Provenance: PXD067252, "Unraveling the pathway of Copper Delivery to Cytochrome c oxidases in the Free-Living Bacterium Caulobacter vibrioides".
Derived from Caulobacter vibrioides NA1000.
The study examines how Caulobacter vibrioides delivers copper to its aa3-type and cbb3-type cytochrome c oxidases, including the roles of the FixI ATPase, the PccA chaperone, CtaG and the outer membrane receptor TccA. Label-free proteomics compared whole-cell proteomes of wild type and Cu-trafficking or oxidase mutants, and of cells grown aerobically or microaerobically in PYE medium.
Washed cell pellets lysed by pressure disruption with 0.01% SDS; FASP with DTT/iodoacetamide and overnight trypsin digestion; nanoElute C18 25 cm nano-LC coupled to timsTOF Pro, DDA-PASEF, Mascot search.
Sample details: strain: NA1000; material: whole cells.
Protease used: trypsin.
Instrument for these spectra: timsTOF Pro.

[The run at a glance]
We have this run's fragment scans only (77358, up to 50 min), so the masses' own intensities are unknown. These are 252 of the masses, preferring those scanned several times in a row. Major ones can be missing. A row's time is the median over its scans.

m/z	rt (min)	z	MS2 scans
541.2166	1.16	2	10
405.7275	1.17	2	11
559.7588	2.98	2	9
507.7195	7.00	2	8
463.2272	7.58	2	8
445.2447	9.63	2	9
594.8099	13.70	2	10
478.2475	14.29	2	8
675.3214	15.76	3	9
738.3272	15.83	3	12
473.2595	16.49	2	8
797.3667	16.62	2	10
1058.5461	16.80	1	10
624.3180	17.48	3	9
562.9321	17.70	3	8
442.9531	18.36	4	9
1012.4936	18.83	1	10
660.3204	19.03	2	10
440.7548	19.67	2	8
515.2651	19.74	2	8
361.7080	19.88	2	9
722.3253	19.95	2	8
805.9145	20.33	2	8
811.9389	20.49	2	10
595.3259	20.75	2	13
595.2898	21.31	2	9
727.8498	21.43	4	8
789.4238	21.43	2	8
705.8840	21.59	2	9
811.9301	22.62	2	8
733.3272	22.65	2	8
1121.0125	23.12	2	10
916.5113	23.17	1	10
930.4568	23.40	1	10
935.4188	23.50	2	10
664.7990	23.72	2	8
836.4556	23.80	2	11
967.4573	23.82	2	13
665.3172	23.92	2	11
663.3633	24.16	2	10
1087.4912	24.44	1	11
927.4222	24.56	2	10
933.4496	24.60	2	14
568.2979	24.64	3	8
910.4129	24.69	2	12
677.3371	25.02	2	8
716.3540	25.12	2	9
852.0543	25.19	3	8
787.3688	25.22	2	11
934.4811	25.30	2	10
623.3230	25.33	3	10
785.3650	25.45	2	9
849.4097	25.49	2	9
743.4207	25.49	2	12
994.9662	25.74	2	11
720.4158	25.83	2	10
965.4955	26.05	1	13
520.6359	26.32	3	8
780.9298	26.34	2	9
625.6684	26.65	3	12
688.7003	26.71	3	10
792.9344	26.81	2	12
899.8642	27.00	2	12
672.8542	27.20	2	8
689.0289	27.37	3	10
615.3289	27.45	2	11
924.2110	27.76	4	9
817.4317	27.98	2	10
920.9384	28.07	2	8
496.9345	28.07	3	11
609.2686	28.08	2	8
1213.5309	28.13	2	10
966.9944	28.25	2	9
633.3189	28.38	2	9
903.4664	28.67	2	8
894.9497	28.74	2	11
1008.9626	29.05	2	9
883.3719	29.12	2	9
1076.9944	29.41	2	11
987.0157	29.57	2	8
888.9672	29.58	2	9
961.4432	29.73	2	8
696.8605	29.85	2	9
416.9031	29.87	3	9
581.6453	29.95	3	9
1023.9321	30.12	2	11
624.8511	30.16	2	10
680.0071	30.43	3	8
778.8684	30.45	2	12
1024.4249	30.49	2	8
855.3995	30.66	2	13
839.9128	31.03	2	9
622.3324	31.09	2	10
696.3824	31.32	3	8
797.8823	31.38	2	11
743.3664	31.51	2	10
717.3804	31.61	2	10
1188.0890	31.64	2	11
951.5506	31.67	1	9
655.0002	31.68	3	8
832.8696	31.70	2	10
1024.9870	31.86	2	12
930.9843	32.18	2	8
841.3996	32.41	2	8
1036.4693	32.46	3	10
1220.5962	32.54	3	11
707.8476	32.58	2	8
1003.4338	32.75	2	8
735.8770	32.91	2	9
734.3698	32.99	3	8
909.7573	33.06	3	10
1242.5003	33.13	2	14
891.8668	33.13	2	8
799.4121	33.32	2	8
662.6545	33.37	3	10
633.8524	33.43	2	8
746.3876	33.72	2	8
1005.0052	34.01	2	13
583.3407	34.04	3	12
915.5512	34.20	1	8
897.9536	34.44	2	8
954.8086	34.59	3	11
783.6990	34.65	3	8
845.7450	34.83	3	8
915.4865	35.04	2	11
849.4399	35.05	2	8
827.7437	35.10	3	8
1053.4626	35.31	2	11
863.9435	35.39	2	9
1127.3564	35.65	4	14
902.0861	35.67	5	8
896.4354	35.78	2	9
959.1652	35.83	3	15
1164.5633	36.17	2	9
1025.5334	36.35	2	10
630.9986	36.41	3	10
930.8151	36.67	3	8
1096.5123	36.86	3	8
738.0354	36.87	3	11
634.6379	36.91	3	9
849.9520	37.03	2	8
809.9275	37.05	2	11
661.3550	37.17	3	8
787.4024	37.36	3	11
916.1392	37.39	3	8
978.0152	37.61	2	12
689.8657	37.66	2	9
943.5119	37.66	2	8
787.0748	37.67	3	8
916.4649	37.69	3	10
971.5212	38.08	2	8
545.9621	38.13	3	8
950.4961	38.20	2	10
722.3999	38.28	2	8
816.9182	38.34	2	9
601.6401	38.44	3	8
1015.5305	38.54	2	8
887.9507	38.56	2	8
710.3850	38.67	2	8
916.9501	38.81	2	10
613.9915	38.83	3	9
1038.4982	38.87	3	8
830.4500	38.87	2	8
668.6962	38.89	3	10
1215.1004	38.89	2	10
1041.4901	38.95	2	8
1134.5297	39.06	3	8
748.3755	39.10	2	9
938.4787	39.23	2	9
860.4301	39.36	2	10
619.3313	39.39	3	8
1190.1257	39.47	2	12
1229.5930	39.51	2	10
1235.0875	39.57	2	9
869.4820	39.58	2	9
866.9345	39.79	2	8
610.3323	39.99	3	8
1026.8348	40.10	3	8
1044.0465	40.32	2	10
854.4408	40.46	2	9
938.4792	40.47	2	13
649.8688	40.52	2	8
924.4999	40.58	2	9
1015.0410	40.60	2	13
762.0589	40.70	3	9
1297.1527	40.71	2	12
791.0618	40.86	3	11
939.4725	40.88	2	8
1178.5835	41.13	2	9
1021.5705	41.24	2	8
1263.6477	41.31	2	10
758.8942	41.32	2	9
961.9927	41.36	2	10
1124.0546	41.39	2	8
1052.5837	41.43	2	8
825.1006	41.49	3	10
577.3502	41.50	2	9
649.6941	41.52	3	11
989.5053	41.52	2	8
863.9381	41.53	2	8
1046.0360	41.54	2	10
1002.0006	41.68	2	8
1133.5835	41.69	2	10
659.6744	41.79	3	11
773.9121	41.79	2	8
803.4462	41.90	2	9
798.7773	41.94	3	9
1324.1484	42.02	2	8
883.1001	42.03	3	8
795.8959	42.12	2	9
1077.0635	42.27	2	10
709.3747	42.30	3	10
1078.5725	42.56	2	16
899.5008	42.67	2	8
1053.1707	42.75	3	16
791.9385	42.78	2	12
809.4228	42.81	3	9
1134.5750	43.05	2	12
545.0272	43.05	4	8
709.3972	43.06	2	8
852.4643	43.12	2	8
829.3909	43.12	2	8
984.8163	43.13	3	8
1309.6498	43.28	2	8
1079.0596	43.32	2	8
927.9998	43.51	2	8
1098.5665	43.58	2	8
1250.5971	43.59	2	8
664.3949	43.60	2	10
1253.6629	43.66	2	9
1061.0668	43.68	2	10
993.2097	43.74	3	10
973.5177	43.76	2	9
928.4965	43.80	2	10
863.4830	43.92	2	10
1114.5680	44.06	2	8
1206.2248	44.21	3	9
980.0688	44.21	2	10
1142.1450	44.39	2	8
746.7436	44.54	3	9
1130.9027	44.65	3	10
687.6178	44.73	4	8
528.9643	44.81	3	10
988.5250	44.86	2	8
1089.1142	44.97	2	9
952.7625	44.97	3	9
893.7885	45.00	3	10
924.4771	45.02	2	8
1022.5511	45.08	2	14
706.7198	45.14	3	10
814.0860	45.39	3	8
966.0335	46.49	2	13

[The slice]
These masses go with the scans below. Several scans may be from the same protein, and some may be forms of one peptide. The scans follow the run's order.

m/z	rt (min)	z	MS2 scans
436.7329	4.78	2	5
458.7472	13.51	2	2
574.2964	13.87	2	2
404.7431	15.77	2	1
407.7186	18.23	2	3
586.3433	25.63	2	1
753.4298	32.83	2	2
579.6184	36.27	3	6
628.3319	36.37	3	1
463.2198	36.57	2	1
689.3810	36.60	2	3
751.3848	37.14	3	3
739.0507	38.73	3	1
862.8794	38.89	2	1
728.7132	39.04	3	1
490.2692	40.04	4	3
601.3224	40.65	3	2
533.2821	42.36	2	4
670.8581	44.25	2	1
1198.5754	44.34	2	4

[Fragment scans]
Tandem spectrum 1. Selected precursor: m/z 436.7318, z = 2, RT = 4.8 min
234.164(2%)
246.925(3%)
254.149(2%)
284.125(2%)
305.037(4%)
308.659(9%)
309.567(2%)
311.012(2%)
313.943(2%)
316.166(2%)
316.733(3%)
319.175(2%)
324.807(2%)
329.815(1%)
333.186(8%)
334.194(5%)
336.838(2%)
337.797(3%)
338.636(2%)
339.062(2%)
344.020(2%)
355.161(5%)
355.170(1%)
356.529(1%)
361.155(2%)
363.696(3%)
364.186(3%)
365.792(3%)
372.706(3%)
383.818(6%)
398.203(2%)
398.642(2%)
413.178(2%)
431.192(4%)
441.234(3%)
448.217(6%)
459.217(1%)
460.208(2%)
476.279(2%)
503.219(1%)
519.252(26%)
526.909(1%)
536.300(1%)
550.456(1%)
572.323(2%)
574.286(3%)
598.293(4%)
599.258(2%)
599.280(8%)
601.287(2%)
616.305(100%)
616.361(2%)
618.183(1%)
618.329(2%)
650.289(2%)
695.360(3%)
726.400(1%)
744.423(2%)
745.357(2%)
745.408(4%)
Peak annotations:
- y6, 616.305
- y5, 519.252
- y6(2+), 308.659
- y3, 333.186
- y6-NH3, 599.280
- y4, 448.217
- int(PADA), 355.161
- y4-NH3, 431.192
- y6-H2O, 598.293
- y7-NH3(2+), 364.186
- y7(2+), 372.706
- y7-H2O(2+), 363.696
- y3-NH3, 316.166
- int(PAD), 284.125
- y7-H2O, 726.400
Call: GAKPADASR
Certainty: near certain, 99%
Source protein: 4-hydroxyphenylpyruvate dioxygenase (CCNA_02616, A0A0H3CB33)

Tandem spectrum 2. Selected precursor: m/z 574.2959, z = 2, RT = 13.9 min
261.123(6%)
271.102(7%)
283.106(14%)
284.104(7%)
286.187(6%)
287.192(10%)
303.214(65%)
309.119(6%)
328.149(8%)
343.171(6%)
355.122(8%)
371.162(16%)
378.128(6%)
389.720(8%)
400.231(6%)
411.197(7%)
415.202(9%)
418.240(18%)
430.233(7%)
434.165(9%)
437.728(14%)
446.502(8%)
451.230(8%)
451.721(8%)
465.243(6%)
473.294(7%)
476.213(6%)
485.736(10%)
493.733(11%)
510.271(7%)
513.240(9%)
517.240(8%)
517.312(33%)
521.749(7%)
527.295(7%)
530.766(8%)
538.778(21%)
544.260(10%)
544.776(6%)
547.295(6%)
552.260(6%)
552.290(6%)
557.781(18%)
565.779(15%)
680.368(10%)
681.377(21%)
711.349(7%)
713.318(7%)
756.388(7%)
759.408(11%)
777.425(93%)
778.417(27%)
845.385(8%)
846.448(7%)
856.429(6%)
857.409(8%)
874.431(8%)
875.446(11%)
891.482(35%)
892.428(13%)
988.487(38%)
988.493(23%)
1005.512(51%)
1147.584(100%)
Peak annotations:
- prec, 1147.584
- y6, 777.425
- y2, 303.214
- y8, 1005.512
- y8-NH3, 988.487
- y7, 891.482
- y4, 517.312
- y9(2+), 538.778
- y3, 418.240
- b4, 371.162
- prec-NH3(2+), 565.779
- y7-NH3(2+), 437.728
- y6-H2O, 759.408
- y5, 680.368
- b8, 845.385
- y7-NH3, 874.431
- b7-NH3, 713.318
- a4, 343.171
- y3-H2O, 400.231
- y2-NH3, 286.187
- int(PY), 261.123
Call: AANNPYVDKR
Certainty: near certain, 99%
Source protein: Lipid A biosynthesis lauroyl acyltransferase (CCNA_02333, A0A0H3C8T4)

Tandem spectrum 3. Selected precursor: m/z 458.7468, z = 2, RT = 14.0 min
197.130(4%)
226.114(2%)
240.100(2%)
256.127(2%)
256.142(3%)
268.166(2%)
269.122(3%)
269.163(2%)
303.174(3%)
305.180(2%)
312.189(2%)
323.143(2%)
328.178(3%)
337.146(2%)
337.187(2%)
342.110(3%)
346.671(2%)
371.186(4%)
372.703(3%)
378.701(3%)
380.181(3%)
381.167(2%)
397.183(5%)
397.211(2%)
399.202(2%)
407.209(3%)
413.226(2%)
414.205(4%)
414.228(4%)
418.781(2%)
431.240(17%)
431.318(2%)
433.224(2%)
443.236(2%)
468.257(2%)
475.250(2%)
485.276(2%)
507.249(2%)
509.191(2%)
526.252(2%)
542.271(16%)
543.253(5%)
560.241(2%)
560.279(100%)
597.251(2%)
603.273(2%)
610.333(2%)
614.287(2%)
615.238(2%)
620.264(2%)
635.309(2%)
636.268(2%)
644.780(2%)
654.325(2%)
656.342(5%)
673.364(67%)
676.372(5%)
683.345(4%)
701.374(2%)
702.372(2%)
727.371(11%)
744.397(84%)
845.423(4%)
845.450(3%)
Peak annotations:
- y4, 560.279
- y6, 744.397
- y5, 673.364
- y3, 431.240
- y4-H2O, 542.271
- y6-NH3, 727.371
- y5-NH3, 656.342
- y4-NH3, 543.253
- y7-H2O(2+), 414.228
- y3-NH3, 414.205
- y2, 303.174
- y6(2+), 372.703
- y7, 845.450
- y5-H2O(2+), 328.178
- b3-H2O, 226.114
- y3-H2O, 413.226
- y5(2+), 337.187
Call: ATALEQQR
Certainty: near certain, 99%
Source protein: MerR-family transcriptional regulator (CCNA_00079, A0A0H3C4F7)

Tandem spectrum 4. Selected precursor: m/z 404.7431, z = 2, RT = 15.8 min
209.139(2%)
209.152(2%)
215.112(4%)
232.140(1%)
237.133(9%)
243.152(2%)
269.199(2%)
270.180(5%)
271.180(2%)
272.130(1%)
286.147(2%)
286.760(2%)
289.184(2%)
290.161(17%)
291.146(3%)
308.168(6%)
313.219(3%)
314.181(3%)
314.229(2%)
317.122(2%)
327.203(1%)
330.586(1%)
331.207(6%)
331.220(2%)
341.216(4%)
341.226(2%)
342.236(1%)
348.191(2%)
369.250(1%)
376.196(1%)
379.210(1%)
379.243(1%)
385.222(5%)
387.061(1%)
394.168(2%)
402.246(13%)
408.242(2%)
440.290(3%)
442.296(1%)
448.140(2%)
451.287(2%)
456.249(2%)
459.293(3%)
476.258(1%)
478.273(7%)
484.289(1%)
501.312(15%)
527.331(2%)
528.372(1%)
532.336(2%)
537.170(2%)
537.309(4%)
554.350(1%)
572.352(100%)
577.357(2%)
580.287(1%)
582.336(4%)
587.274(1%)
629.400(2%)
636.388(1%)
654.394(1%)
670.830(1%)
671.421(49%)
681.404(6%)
Peak annotations:
- y6, 572.352
- y7, 671.421
- b3-H2O, 290.161
- y5, 501.312
- y4, 402.246
- b2, 237.133
- b5, 478.273
- y3, 331.207
- b3, 308.168
- int(VAV), 270.180
- y4-NH3, 385.222
- y2-NH3, 215.112
- int(VAVA), 341.216
- y3-NH3, 314.181
- a2, 209.139
- y5-NH3, 484.289
- y2, 232.140
- int(VAVG), 327.203
- y7-NH3, 654.394
Call: HVAVAVGR
Certainty: near certain, 99%
Source protein: Transglutaminase-like enzyme (CCNA_01672, A0A0H3C8M8)

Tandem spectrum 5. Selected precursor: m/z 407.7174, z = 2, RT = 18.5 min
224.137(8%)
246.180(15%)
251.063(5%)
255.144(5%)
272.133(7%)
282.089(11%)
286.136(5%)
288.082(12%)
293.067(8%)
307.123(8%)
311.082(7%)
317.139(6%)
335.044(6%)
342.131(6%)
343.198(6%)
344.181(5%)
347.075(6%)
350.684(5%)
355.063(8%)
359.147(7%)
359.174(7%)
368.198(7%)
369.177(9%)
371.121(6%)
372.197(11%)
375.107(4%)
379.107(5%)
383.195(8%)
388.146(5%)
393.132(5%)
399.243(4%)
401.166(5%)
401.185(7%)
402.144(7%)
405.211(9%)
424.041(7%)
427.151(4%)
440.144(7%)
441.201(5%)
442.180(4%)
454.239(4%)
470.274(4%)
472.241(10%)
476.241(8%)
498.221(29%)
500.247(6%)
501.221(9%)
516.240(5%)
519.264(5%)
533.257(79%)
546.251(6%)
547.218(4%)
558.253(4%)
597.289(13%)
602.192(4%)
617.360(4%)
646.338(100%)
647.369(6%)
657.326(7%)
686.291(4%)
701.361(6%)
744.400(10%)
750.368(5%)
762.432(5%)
Peak annotations:
- y6, 646.338
- y5, 533.257
- int(PLGDD), 498.221
- y2, 246.180
- int(PLGDDV), 597.289
- int(GDD), 288.082
- y7(2+), 372.197
- int(PLGD), 383.195
- y4, 476.241
- y3-H2O, 343.198
- y3-NH3, 344.181
- int(LGDD), 401.166
- b5, 454.239
Call: APLGDDVK
Certainty: near certain, 99%
Source protein: Acyl-CoA thioesterase 2 (CCNA_03764, A0A0H3CDZ4)

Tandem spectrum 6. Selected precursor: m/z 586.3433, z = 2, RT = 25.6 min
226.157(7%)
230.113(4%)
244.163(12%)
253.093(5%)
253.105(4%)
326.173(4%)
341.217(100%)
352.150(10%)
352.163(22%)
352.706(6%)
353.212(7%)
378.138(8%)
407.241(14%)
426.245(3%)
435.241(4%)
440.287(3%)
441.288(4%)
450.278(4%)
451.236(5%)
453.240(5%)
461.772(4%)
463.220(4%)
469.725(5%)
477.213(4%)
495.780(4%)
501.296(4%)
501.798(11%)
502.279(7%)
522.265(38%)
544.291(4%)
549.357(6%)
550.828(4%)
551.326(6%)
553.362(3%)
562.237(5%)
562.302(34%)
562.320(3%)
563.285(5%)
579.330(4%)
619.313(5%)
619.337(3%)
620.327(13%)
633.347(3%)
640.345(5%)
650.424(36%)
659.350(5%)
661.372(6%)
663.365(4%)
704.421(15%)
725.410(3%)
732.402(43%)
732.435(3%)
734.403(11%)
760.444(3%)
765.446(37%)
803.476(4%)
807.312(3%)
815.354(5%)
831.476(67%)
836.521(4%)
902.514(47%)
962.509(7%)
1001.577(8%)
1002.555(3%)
Peak annotations:
- y3, 341.217
- b8, 831.476
- y8, 902.514
- b7, 732.402
- b5, 522.265
- y7, 765.446
- y6, 650.424
- int(VHD), 352.163
- b4, 407.241
- y2, 244.163
- y9, 1001.577
- y10(2+) isotope, 551.326
- b6, 619.313
- int(HD), 253.093
- y10(2+), 550.828
- y9(2+), 501.296
- a8, 803.476
- int(DPI), 326.173
- y5, 553.362
- y4, 440.287
Call: AVVHDPIVPPK
Certainty: near certain, 99%
Source protein: Lipid A biosynthesis lauroyl acyltransferase (CCNA_02333, A0A0H3C8T4)

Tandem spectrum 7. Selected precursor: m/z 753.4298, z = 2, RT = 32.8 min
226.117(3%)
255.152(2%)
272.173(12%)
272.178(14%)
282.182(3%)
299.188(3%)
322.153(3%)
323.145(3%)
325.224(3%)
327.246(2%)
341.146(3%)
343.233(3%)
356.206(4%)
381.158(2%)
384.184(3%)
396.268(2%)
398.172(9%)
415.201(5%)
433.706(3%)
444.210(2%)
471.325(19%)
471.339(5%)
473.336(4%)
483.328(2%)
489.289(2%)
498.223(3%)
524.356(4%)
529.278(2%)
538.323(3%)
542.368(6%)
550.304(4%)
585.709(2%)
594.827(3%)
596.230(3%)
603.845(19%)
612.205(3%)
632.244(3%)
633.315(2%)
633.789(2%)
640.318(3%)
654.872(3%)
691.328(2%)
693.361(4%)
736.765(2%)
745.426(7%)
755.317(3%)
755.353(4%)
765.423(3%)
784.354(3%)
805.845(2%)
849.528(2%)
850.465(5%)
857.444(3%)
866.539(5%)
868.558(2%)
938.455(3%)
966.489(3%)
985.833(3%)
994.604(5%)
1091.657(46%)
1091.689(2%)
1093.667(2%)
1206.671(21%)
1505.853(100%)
Peak annotations:
- prec, 1505.853
- y10, 1091.657
- y11, 1206.671
- y11(2+), 603.845
- y4, 471.325
- a2, 272.178
- y5, 542.368
- y9, 994.604
- y8, 866.539
- b3, 415.201
- int(DPQ), 341.146
- int(PVK), 325.224
- int(PIA), 282.182
- b5, 640.318
- y8-NH3, 849.528
- y9-NH3(2+), 489.289
Call: WIDPQNPIAPVKK
Certainty: near certain, 99%
Source protein: Acyl-CoA thioesterase 2 (CCNA_03764, A0A0H3CDZ4)

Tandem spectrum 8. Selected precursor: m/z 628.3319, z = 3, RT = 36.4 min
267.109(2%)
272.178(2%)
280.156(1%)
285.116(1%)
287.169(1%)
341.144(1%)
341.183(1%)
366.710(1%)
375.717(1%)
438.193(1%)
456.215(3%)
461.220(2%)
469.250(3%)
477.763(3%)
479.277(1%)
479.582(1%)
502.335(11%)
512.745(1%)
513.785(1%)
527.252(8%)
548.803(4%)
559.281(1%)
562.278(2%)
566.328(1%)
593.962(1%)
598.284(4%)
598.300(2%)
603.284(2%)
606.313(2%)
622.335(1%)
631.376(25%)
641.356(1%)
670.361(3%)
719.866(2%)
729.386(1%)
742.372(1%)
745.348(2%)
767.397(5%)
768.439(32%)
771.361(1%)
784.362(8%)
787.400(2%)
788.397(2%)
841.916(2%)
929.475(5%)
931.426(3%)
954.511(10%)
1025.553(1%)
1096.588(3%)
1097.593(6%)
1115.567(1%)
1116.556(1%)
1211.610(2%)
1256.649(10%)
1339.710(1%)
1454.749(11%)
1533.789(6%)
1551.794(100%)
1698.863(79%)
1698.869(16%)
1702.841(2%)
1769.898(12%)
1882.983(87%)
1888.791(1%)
Peak annotations:
- y13, 1551.794
- prec, 1882.983
- y14, 1698.863
- y6, 768.439
- y5, 631.376
- y15, 1769.898
- y4, 502.335
- y12, 1454.749
- y7, 954.511
- y13-H2O, 1533.789
- b9, 929.475
- y13-H2O(2+), 767.397
- y9(2+), 548.803
- int(PDKDAA), 598.284
- y7-NH3(2+), 469.250
- y9, 1096.588
- y7(2+), 477.763
- y11(2+), 670.361
- y10(2+), 606.313
- y10, 1211.610
- b7, 787.400
- int(HE), 267.109
- y8, 1025.553
- prec-H2O(3+), 622.335
- int(PDK), 341.183
- y11, 1339.710
- y6-H2O(2+), 375.717
Call: LAFPDKDAAWHETILR
Certainty: near certain, 99%
Source protein: Lipid A biosynthesis lauroyl acyltransferase (CCNA_02333, A0A0H3C8T4)

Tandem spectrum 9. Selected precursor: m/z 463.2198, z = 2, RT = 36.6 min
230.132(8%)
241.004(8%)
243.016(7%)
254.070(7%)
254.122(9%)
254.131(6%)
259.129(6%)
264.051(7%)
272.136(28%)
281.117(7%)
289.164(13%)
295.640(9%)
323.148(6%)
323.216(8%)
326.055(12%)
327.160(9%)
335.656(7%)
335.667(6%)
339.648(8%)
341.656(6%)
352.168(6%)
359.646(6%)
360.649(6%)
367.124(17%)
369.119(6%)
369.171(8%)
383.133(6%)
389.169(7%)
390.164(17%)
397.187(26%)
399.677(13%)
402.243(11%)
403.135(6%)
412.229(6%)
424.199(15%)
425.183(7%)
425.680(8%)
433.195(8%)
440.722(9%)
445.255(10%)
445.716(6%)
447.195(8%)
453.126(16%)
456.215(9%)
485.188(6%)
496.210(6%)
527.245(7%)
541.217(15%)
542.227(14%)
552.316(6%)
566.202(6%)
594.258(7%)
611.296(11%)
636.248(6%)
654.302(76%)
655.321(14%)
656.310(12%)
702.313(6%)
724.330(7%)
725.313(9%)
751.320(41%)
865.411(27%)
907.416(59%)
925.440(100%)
Peak annotations: no assignments
Call: no confident match

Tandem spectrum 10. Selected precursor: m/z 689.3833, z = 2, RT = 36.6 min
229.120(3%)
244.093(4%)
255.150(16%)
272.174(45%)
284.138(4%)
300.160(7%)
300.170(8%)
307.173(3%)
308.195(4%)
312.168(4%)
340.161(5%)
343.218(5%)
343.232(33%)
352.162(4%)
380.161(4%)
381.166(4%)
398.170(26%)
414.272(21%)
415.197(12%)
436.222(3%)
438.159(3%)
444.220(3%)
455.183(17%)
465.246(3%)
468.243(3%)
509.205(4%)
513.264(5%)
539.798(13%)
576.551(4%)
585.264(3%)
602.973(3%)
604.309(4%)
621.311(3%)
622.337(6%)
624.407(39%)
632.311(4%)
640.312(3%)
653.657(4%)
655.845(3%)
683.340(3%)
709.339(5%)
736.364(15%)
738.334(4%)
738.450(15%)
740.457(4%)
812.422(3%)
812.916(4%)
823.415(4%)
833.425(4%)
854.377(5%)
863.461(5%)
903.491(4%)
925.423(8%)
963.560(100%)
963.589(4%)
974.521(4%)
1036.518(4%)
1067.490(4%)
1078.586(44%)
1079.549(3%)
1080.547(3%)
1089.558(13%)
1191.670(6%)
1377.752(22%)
Compared with scan 7, the neutral mass is about 128.09 Da lighter. Shared peaks include that scan's b3 and b5. Shifted by that mass: scan 7's y4 to 343.232 (y3 here), y5 to 414.272 (y4 here), y8 to 738.450 (y7 here), y10 to 963.560 (y9 here), y11 to 1078.586 (y10 here).
Peak annotations:
- y9, 963.560
- a2, 272.174
- y10, 1078.586
- y6, 624.407
- y3, 343.232
- prec, 1377.752
- y4, 414.272
- y7, 738.450
- y10(2+), 539.798
- b3, 415.197
- b2, 300.170
- y11, 1191.670
- int(PQN), 340.161
- b5, 640.312
- int(ID), 229.120
Call: WIDPQNPIAPVK
Certainty: near certain, 99%
Source protein: Acyl-CoA thioesterase 2 (CCNA_03764, A0A0H3CDZ4)

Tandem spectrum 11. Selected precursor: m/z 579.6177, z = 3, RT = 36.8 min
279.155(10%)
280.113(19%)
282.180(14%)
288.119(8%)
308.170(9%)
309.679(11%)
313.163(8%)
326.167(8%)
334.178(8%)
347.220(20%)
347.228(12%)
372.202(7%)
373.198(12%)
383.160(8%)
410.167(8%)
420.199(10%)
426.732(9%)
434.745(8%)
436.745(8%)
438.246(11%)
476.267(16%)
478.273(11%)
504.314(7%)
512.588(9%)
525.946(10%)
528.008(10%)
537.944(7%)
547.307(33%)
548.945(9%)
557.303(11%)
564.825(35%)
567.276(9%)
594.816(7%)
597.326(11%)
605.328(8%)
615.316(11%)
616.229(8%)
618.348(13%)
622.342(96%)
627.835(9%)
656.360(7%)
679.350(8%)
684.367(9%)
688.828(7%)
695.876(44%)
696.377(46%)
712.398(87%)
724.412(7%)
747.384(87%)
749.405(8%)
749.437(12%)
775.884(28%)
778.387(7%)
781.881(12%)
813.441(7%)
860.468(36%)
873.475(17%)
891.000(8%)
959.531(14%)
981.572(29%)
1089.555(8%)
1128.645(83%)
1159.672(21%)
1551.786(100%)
Peak annotations:
- y10(2+), 622.342
- y6, 712.398
- y9, 1128.645
- y11(2+) isotope, 696.377
- y11(2+), 695.876
- y9(2+), 564.825
- y8, 981.572
- y12(2+), 775.884
- y4, 478.273
- y5(2+), 308.170
- y7(2+), 434.745
Call: GEC[Carbamidomethyl]FDFLRPHGFVR
Certainty: near certain, 99%
Source protein: Transglutaminase-like enzyme (CCNA_01672, A0A0H3C8M8)

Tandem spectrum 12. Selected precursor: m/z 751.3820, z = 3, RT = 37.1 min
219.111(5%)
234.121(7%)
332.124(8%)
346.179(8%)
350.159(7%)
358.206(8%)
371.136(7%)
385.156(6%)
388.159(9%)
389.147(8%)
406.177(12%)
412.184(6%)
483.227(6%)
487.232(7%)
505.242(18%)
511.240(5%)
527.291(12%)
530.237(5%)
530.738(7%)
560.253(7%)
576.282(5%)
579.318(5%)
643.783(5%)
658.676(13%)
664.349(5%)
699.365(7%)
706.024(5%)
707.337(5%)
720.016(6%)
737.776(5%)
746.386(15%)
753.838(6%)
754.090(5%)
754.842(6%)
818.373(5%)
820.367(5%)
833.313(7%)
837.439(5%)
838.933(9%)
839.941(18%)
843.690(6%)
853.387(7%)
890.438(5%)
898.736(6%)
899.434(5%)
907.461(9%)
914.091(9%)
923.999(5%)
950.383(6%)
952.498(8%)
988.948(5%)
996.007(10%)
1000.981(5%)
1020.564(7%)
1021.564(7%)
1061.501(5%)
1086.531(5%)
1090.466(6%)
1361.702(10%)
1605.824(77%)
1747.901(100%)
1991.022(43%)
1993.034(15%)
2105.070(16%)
Peak annotations:
- y17, 1747.901
- y15, 1605.824
- y20, 1991.022
- b5, 505.242
- y21, 2105.070
- y14-NH3(2+), 746.386
- y5, 527.291
- b4, 406.177
- y20(2+), 996.007
- y13, 1361.702
- y9, 907.461
- y16(2+), 838.933
- b4-H2O, 388.159
- b4-NH3, 389.147
- b3-NH3, 332.124
- y19(2+), 952.498
- y7, 699.365
- y10 isotope, 1021.564
- a2, 234.121
- b5-H2O, 487.232
- y10, 1020.564
- y9-NH3, 890.438
- y18(2+), 923.999
- y11(2+), 579.318
- b6, 576.282
- y20(3+), 664.349
Call: FNSGVAAPFFGHLAHTAPGPTR
Certainty: near certain, 99%
Source protein: Lipid A biosynthesis lauroyl acyltransferase (CCNA_02333, A0A0H3C8T4)

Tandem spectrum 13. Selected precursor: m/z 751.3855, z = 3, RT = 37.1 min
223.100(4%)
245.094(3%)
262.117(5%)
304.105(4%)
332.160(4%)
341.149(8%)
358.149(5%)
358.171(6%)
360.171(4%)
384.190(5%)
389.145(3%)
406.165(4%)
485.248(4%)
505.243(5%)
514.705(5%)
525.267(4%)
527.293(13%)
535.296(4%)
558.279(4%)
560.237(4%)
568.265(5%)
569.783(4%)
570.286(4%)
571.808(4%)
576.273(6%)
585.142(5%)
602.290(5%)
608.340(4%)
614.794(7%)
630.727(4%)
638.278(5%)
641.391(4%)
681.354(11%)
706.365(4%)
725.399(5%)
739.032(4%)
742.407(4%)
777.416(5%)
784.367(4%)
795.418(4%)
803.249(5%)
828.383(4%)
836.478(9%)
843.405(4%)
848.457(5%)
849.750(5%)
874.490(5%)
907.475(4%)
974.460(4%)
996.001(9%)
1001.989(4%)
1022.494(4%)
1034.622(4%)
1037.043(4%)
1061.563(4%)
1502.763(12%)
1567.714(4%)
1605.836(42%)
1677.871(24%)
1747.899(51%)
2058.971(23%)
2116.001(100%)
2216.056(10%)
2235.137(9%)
Same precursor as scan 12 and at about the same time. Shared peaks include that scan's b5, b6, y5, y9, y15, y17 and y20(2+).
Peak annotations:
- y17, 1747.899
- y15, 1605.836
- y5, 527.293
- y13(2+), 681.354
- y20(2+), 996.001
- int(NSGV), 358.171
- b6, 576.273
- b2, 262.117
- b5, 505.243
- b4, 406.165
- y9, 907.475
- b2-NH3, 245.094
- b4-NH3, 389.145
Call: FNSGVAAPFFGHLAHTAPGPTR
Certainty: very likely, 90%
Source protein: Lipid A biosynthesis lauroyl acyltransferase (CCNA_02333, A0A0H3C8T4)

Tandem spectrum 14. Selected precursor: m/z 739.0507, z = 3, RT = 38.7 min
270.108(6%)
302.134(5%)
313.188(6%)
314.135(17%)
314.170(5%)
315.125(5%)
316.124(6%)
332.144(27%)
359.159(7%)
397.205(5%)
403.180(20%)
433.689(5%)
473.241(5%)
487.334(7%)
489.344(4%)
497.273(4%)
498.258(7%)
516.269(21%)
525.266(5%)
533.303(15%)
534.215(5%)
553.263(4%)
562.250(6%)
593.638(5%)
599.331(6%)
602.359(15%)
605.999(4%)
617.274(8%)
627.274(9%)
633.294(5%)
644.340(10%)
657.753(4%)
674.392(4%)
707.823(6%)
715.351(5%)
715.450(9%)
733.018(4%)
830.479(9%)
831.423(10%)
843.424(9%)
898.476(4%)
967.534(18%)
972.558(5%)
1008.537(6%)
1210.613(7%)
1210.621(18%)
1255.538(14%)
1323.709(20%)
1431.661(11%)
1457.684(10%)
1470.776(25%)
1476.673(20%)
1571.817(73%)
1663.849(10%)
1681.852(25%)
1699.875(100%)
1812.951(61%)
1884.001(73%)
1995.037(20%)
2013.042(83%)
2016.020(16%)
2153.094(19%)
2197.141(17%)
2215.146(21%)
Peak annotations:
- y14, 1699.875
- y17, 2013.042
- y16, 1884.001
- y13, 1571.817
- y15, 1812.951
- b3, 332.144
- y14-H2O, 1681.852
- y12, 1470.776
- prec, 2215.146
- b5, 516.269
- y17-H2O, 1995.037
- y11, 1323.709
- b4, 403.180
- y8, 967.534
- y10, 1210.621
- b3-H2O, 314.135
- y5, 602.359
- y6, 715.450
- y7, 830.479
- y4, 487.334
- b5-H2O, 498.258
- int(ALQ), 313.188
- int(TEA), 302.134
- int(EAL), 314.170
- y15-NH3(2+), 898.476
Call: TTEALQTFINEHDLDALKR
Certainty: near certain, 99%
Source protein: Transglutaminase-like enzyme (CCNA_01672, A0A0H3C8M8)

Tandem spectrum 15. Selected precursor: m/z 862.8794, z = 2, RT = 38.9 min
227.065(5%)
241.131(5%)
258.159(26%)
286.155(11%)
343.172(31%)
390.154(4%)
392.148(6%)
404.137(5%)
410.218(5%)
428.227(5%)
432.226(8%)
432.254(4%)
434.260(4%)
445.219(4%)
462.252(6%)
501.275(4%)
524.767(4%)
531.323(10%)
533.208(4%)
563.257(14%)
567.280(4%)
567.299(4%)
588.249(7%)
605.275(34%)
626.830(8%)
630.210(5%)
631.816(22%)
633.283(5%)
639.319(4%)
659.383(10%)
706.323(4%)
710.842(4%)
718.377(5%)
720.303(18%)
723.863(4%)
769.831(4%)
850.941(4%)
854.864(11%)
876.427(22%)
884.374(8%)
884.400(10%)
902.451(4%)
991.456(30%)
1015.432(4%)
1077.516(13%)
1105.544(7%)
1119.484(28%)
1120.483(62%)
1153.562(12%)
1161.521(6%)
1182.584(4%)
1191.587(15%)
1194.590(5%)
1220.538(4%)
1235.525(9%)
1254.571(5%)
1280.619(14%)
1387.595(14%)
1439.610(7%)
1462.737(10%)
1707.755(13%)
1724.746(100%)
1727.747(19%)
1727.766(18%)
Peak annotations:
- prec, 1724.746
- y10, 1120.483
- b5, 605.275
- b3, 343.172
- a2, 258.159
- y13(2+), 720.303
- y5, 563.257
- b2, 286.155
- y11, 1235.525
- y4, 432.226
- y13, 1439.610
- y14(2+), 769.831
Call: WVGFDPTNNMMAGER
Certainty: near certain, 99%
Source protein: Transglutaminase-like enzyme (CCNA_01672, A0A0H3C8M8)

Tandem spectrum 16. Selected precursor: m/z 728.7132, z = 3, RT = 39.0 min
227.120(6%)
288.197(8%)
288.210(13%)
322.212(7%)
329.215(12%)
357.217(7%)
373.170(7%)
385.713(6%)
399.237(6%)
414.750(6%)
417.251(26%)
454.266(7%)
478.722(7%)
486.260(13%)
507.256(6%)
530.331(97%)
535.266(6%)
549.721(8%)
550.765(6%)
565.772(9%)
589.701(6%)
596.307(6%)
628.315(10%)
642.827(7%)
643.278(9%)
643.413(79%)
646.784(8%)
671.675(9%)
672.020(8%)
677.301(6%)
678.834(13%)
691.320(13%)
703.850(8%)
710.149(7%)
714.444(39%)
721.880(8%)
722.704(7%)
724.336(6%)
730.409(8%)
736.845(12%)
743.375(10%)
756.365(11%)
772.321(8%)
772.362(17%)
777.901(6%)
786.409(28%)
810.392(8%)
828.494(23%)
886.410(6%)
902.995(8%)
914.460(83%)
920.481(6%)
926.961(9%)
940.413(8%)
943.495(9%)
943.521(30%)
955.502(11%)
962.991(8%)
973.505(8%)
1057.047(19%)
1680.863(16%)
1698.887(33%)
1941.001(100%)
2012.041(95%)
Against scan 3, the neutral mass is about 1267.64 Da heavier. Shifted by that mass: that scan's y3 to 1698.887 (y14 here), y5 to 1941.001 (y16 here), y6 to 2012.041 (y17 here).
Peak annotations:
- y16, 1941.001
- y4, 530.331
- y17, 2012.041
- y15(2+), 914.460
- y5, 643.413
- y6, 714.444
- y14, 1698.887
- y8, 943.521
- y3, 417.251
- y7, 828.494
- y18(2+), 1057.047
- y14-H2O, 1680.863
- b12(2+), 678.834
- b5, 486.260
- y12(2+), 721.880
- y5(2+), 322.212
- prec-H2O(3+), 722.704
- b4, 357.217
- y3-H2O, 399.237
- b9(2+), 507.256
- b6-H2O, 596.307
- y7(2+), 414.750
Call: ATALEQQRDDIDNALIELR
Certainty: near certain, 99%
Source protein: MerR-family transcriptional regulator (CCNA_00079, A0A0H3C4F7)

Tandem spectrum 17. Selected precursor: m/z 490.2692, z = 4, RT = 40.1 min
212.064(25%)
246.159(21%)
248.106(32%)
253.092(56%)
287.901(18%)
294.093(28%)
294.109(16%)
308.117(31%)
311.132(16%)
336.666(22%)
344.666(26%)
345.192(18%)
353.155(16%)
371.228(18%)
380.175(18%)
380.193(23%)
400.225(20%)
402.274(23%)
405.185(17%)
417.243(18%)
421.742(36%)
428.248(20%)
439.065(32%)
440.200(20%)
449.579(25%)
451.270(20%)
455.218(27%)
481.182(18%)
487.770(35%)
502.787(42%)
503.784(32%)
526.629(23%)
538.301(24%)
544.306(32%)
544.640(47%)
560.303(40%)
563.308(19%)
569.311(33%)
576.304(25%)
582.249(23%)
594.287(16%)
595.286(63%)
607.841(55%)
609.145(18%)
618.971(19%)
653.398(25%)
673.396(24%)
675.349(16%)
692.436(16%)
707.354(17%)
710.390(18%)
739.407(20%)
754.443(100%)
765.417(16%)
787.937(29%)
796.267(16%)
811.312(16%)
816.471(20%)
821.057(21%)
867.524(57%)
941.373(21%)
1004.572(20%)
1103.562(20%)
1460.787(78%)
Peak annotations:
- y6, 754.443
- y12, 1460.787
- b6-H2O, 595.286
- y7, 867.524
- y10-H2O(2+), 607.841
- y14(3+) isotope, 544.640
- y8(2+), 502.787
- y9(2+), 560.303
- y14(3+), 544.306
- b2-NH3, 212.064
- y11(2+), 673.396
- y8, 1004.572
- b3-NH3, 311.132
- int(THN), 353.155
Call: NNVGLDLLDHLTHNVKR
Certainty: very likely, 90%
Source protein: 4-hydroxyphenylpyruvate dioxygenase (CCNA_02616, A0A0H3CB33)

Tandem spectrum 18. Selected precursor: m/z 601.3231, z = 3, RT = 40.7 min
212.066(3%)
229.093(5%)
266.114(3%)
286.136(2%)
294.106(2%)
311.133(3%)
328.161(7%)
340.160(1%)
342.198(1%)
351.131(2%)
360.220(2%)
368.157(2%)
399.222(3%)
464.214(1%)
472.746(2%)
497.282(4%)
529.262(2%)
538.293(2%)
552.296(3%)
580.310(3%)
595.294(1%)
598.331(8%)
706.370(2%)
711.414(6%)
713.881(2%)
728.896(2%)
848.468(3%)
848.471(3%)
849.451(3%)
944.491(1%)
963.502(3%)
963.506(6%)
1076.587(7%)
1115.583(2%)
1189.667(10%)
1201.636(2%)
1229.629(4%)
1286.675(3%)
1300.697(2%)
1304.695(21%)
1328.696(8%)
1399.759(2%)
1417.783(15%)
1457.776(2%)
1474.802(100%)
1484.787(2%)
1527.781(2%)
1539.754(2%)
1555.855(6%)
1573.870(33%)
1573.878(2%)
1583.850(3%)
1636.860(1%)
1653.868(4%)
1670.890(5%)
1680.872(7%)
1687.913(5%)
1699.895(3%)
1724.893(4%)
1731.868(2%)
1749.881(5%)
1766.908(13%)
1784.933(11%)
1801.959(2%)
Compared with scan 17, this peptide measures about 156.10 Da lighter. Shifted by that mass: scan 17's y6 to 598.331 (y5 here), y7 to 711.414 (y6 here), y8 to 848.471 (y7 here), y12 to 1304.695 (y11 here).
Peak annotations:
- y13, 1474.802
- y14, 1573.870
- y11, 1304.695
- y12, 1417.783
- y10, 1189.667
- y5, 598.331
- y9, 1076.587
- b3, 328.161
- y6, 711.414
- y14-H2O, 1555.855
- y15-NH3, 1670.890
- b2, 229.093
- y15, 1687.913
- y4, 497.282
- y8, 963.502
- y7, 848.471
- b2-NH3, 212.066
- int(GLDL), 399.222
- y11-H2O, 1286.675
- b3-NH3, 311.133
- b4-NH3, 368.157
- y12-H2O, 1399.759
- y3, 360.220
- prec, 1801.959
- y13-NH3, 1457.776
- y13-H2O(2+), 728.896
- b14-NH3, 1539.754
Call: NNVGLDLLDHLTHNVK
Certainty: near certain, 99%
Source protein: 4-hydroxyphenylpyruvate dioxygenase (CCNA_02616, A0A0H3CB33)

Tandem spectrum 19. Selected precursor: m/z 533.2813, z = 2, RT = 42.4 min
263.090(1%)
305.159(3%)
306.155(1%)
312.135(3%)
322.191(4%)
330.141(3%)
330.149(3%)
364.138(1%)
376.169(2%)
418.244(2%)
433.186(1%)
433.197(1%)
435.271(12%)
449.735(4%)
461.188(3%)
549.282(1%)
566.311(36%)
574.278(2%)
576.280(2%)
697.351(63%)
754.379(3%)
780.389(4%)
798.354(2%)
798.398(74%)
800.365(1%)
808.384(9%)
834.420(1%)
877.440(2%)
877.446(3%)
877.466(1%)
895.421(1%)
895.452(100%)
Peak annotations:
- y7, 895.452
- y6, 798.398
- y5, 697.351
- y4, 566.311
- y3, 435.271
- y2, 322.191
- y6-H2O, 780.389
- y2-NH3, 305.159
- int(PTMM), 461.188
- int(PTM), 330.149
- int(PTM-H2O), 312.135
- y7-H2O, 877.440
- y3-NH3, 418.244
- int(MML), 376.169
- y4-NH3, 549.282
- int(MM), 263.090
- int(TMM), 364.138
Call: GIPTMMLFR
Certainty: near certain, 99%
Source protein: Thioredoxin (CCNA_03653, A0A0H3CDN9)

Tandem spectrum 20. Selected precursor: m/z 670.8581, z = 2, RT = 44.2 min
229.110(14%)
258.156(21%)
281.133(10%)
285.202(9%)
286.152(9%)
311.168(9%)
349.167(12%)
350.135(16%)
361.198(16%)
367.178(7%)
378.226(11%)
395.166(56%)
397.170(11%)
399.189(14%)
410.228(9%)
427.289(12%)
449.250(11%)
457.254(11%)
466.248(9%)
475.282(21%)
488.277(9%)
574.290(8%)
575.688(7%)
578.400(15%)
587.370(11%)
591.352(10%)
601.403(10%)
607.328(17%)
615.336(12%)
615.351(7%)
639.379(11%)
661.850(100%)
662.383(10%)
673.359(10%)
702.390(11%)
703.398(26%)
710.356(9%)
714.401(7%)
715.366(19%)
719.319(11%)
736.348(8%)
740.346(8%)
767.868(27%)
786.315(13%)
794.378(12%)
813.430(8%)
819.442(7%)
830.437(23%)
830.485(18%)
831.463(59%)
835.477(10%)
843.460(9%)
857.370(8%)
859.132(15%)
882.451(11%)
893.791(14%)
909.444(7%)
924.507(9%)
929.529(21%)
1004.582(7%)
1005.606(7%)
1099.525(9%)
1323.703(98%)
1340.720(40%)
Peak annotations:
- prec-H2O(2+), 661.850
- b3-NH3, 395.166
- y6, 830.437
- y7, 929.529
- y2, 361.198
- y4, 587.370
- y3-NH3, 457.254
- y5, 702.390
- y6-NH3, 813.430
- b6-H2O, 736.348
Call: QPWVQDLLWR
Certainty: near certain, 99%
Source protein: Lipid A biosynthesis lauroyl acyltransferase (CCNA_02333, A0A0H3C8T4)

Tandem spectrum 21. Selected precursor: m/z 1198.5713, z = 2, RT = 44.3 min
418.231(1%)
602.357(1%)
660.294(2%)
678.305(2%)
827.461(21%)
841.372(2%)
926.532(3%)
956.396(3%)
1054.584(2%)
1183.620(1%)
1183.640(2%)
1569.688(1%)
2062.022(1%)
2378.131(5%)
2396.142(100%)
Peak annotations:
- prec, 2396.142
- y9, 827.461
- b9, 956.396
- y10, 926.532
- b7, 678.305
- y12, 1183.640
- b7-H2O, 660.294
- b8, 841.372
- y11, 1054.584
- y6, 602.357
- b14, 1569.688
- y4, 418.231
Call: YGDAGTIYDAWEQVPGAALAEAK
Certainty: very likely, 90%
Source protein: 4-hydroxyphenylpyruvate dioxygenase (CCNA_02616, A0A0H3CB33)

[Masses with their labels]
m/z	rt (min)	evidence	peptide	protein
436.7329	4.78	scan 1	GAKPADASR	4-hydroxyphenylpyruvate dioxygenase (A0A0H3CB33)
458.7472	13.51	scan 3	ATALEQQR	MerR-family transcriptional regulator (A0A0H3C4F7)
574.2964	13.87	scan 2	AANNPYVDKR	Lipid A biosynthesis lauroyl acyltransferase (A0A0H3C8T4)
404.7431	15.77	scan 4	HVAVAVGR	Transglutaminase-like enzyme (A0A0H3C8M8)
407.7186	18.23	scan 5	APLGDDVK	Acyl-CoA thioesterase 2 (A0A0H3CDZ4)
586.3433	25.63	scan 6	AVVHDPIVPPK	Lipid A biosynthesis lauroyl acyltransferase (A0A0H3C8T4)
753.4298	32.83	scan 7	WIDPQNPIAPVKK	Acyl-CoA thioesterase 2 (A0A0H3CDZ4)
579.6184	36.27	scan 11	GEC[Carbamidomethyl]FDFLRPHGFVR	Transglutaminase-like enzyme (A0A0H3C8M8)
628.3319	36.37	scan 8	LAFPDKDAAWHETILR	Lipid A biosynthesis lauroyl acyltransferase (A0A0H3C8T4)
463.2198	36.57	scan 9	unassigned	-
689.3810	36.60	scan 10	WIDPQNPIAPVK	Acyl-CoA thioesterase 2 (A0A0H3CDZ4)
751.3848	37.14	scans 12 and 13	FNSGVAAPFFGHLAHTAPGPTR	Lipid A biosynthesis lauroyl acyltransferase (A0A0H3C8T4)
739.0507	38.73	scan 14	TTEALQTFINEHDLDALKR	Transglutaminase-like enzyme (A0A0H3C8M8)
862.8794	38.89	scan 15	WVGFDPTNNMMAGER	Transglutaminase-like enzyme (A0A0H3C8M8)
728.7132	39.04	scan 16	ATALEQQRDDIDNALIELR	MerR-family transcriptional regulator (A0A0H3C4F7)
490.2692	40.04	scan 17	NNVGLDLLDHLTHNVKR	4-hydroxyphenylpyruvate dioxygenase (A0A0H3CB33)
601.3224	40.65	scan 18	NNVGLDLLDHLTHNVK	4-hydroxyphenylpyruvate dioxygenase (A0A0H3CB33)
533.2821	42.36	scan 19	GIPTMMLFR	Thioredoxin (A0A0H3CDN9)
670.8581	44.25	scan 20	QPWVQDLLWR	Lipid A biosynthesis lauroyl acyltransferase (A0A0H3C8T4)
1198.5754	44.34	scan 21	YGDAGTIYDAWEQVPGAALAEAK	4-hydroxyphenylpyruvate dioxygenase (A0A0H3CB33)

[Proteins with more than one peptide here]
- Scans 1, 17, 18 and 21: 4 peptides of 4-hydroxyphenylpyruvate dioxygenase (CCNA_02616, A0A0H3CB33). These scans cover residues 100-108 and 132-171 of its 357 residues.
- Scans 2, 6, 8, 12, 13 and 20: 5 peptides of Lipid A biosynthesis lauroyl acyltransferase (CCNA_02333, A0A0H3C8T4). These scans cover residues 6-15, 63-78, 152-161, 203-224 and 248-258 of its 314 residues.
- Scans 3 and 16: 2 peptides of MerR-family transcriptional regulator (CCNA_00079, A0A0H3C4F7). These scans cover residues 99-117 of its 159 residues.
- Scans 4, 11, 14 and 15: 4 peptides of Transglutaminase-like enzyme (CCNA_01672, A0A0H3C8M8). These scans cover residues 107-139 and 234-256 of its 325 residues.
- Scans 5, 7 and 10: 3 peptides of Acyl-CoA thioesterase 2 (CCNA_03764, A0A0H3CDZ4). These scans cover residues 160-172 and 184-191 of its 284 residues.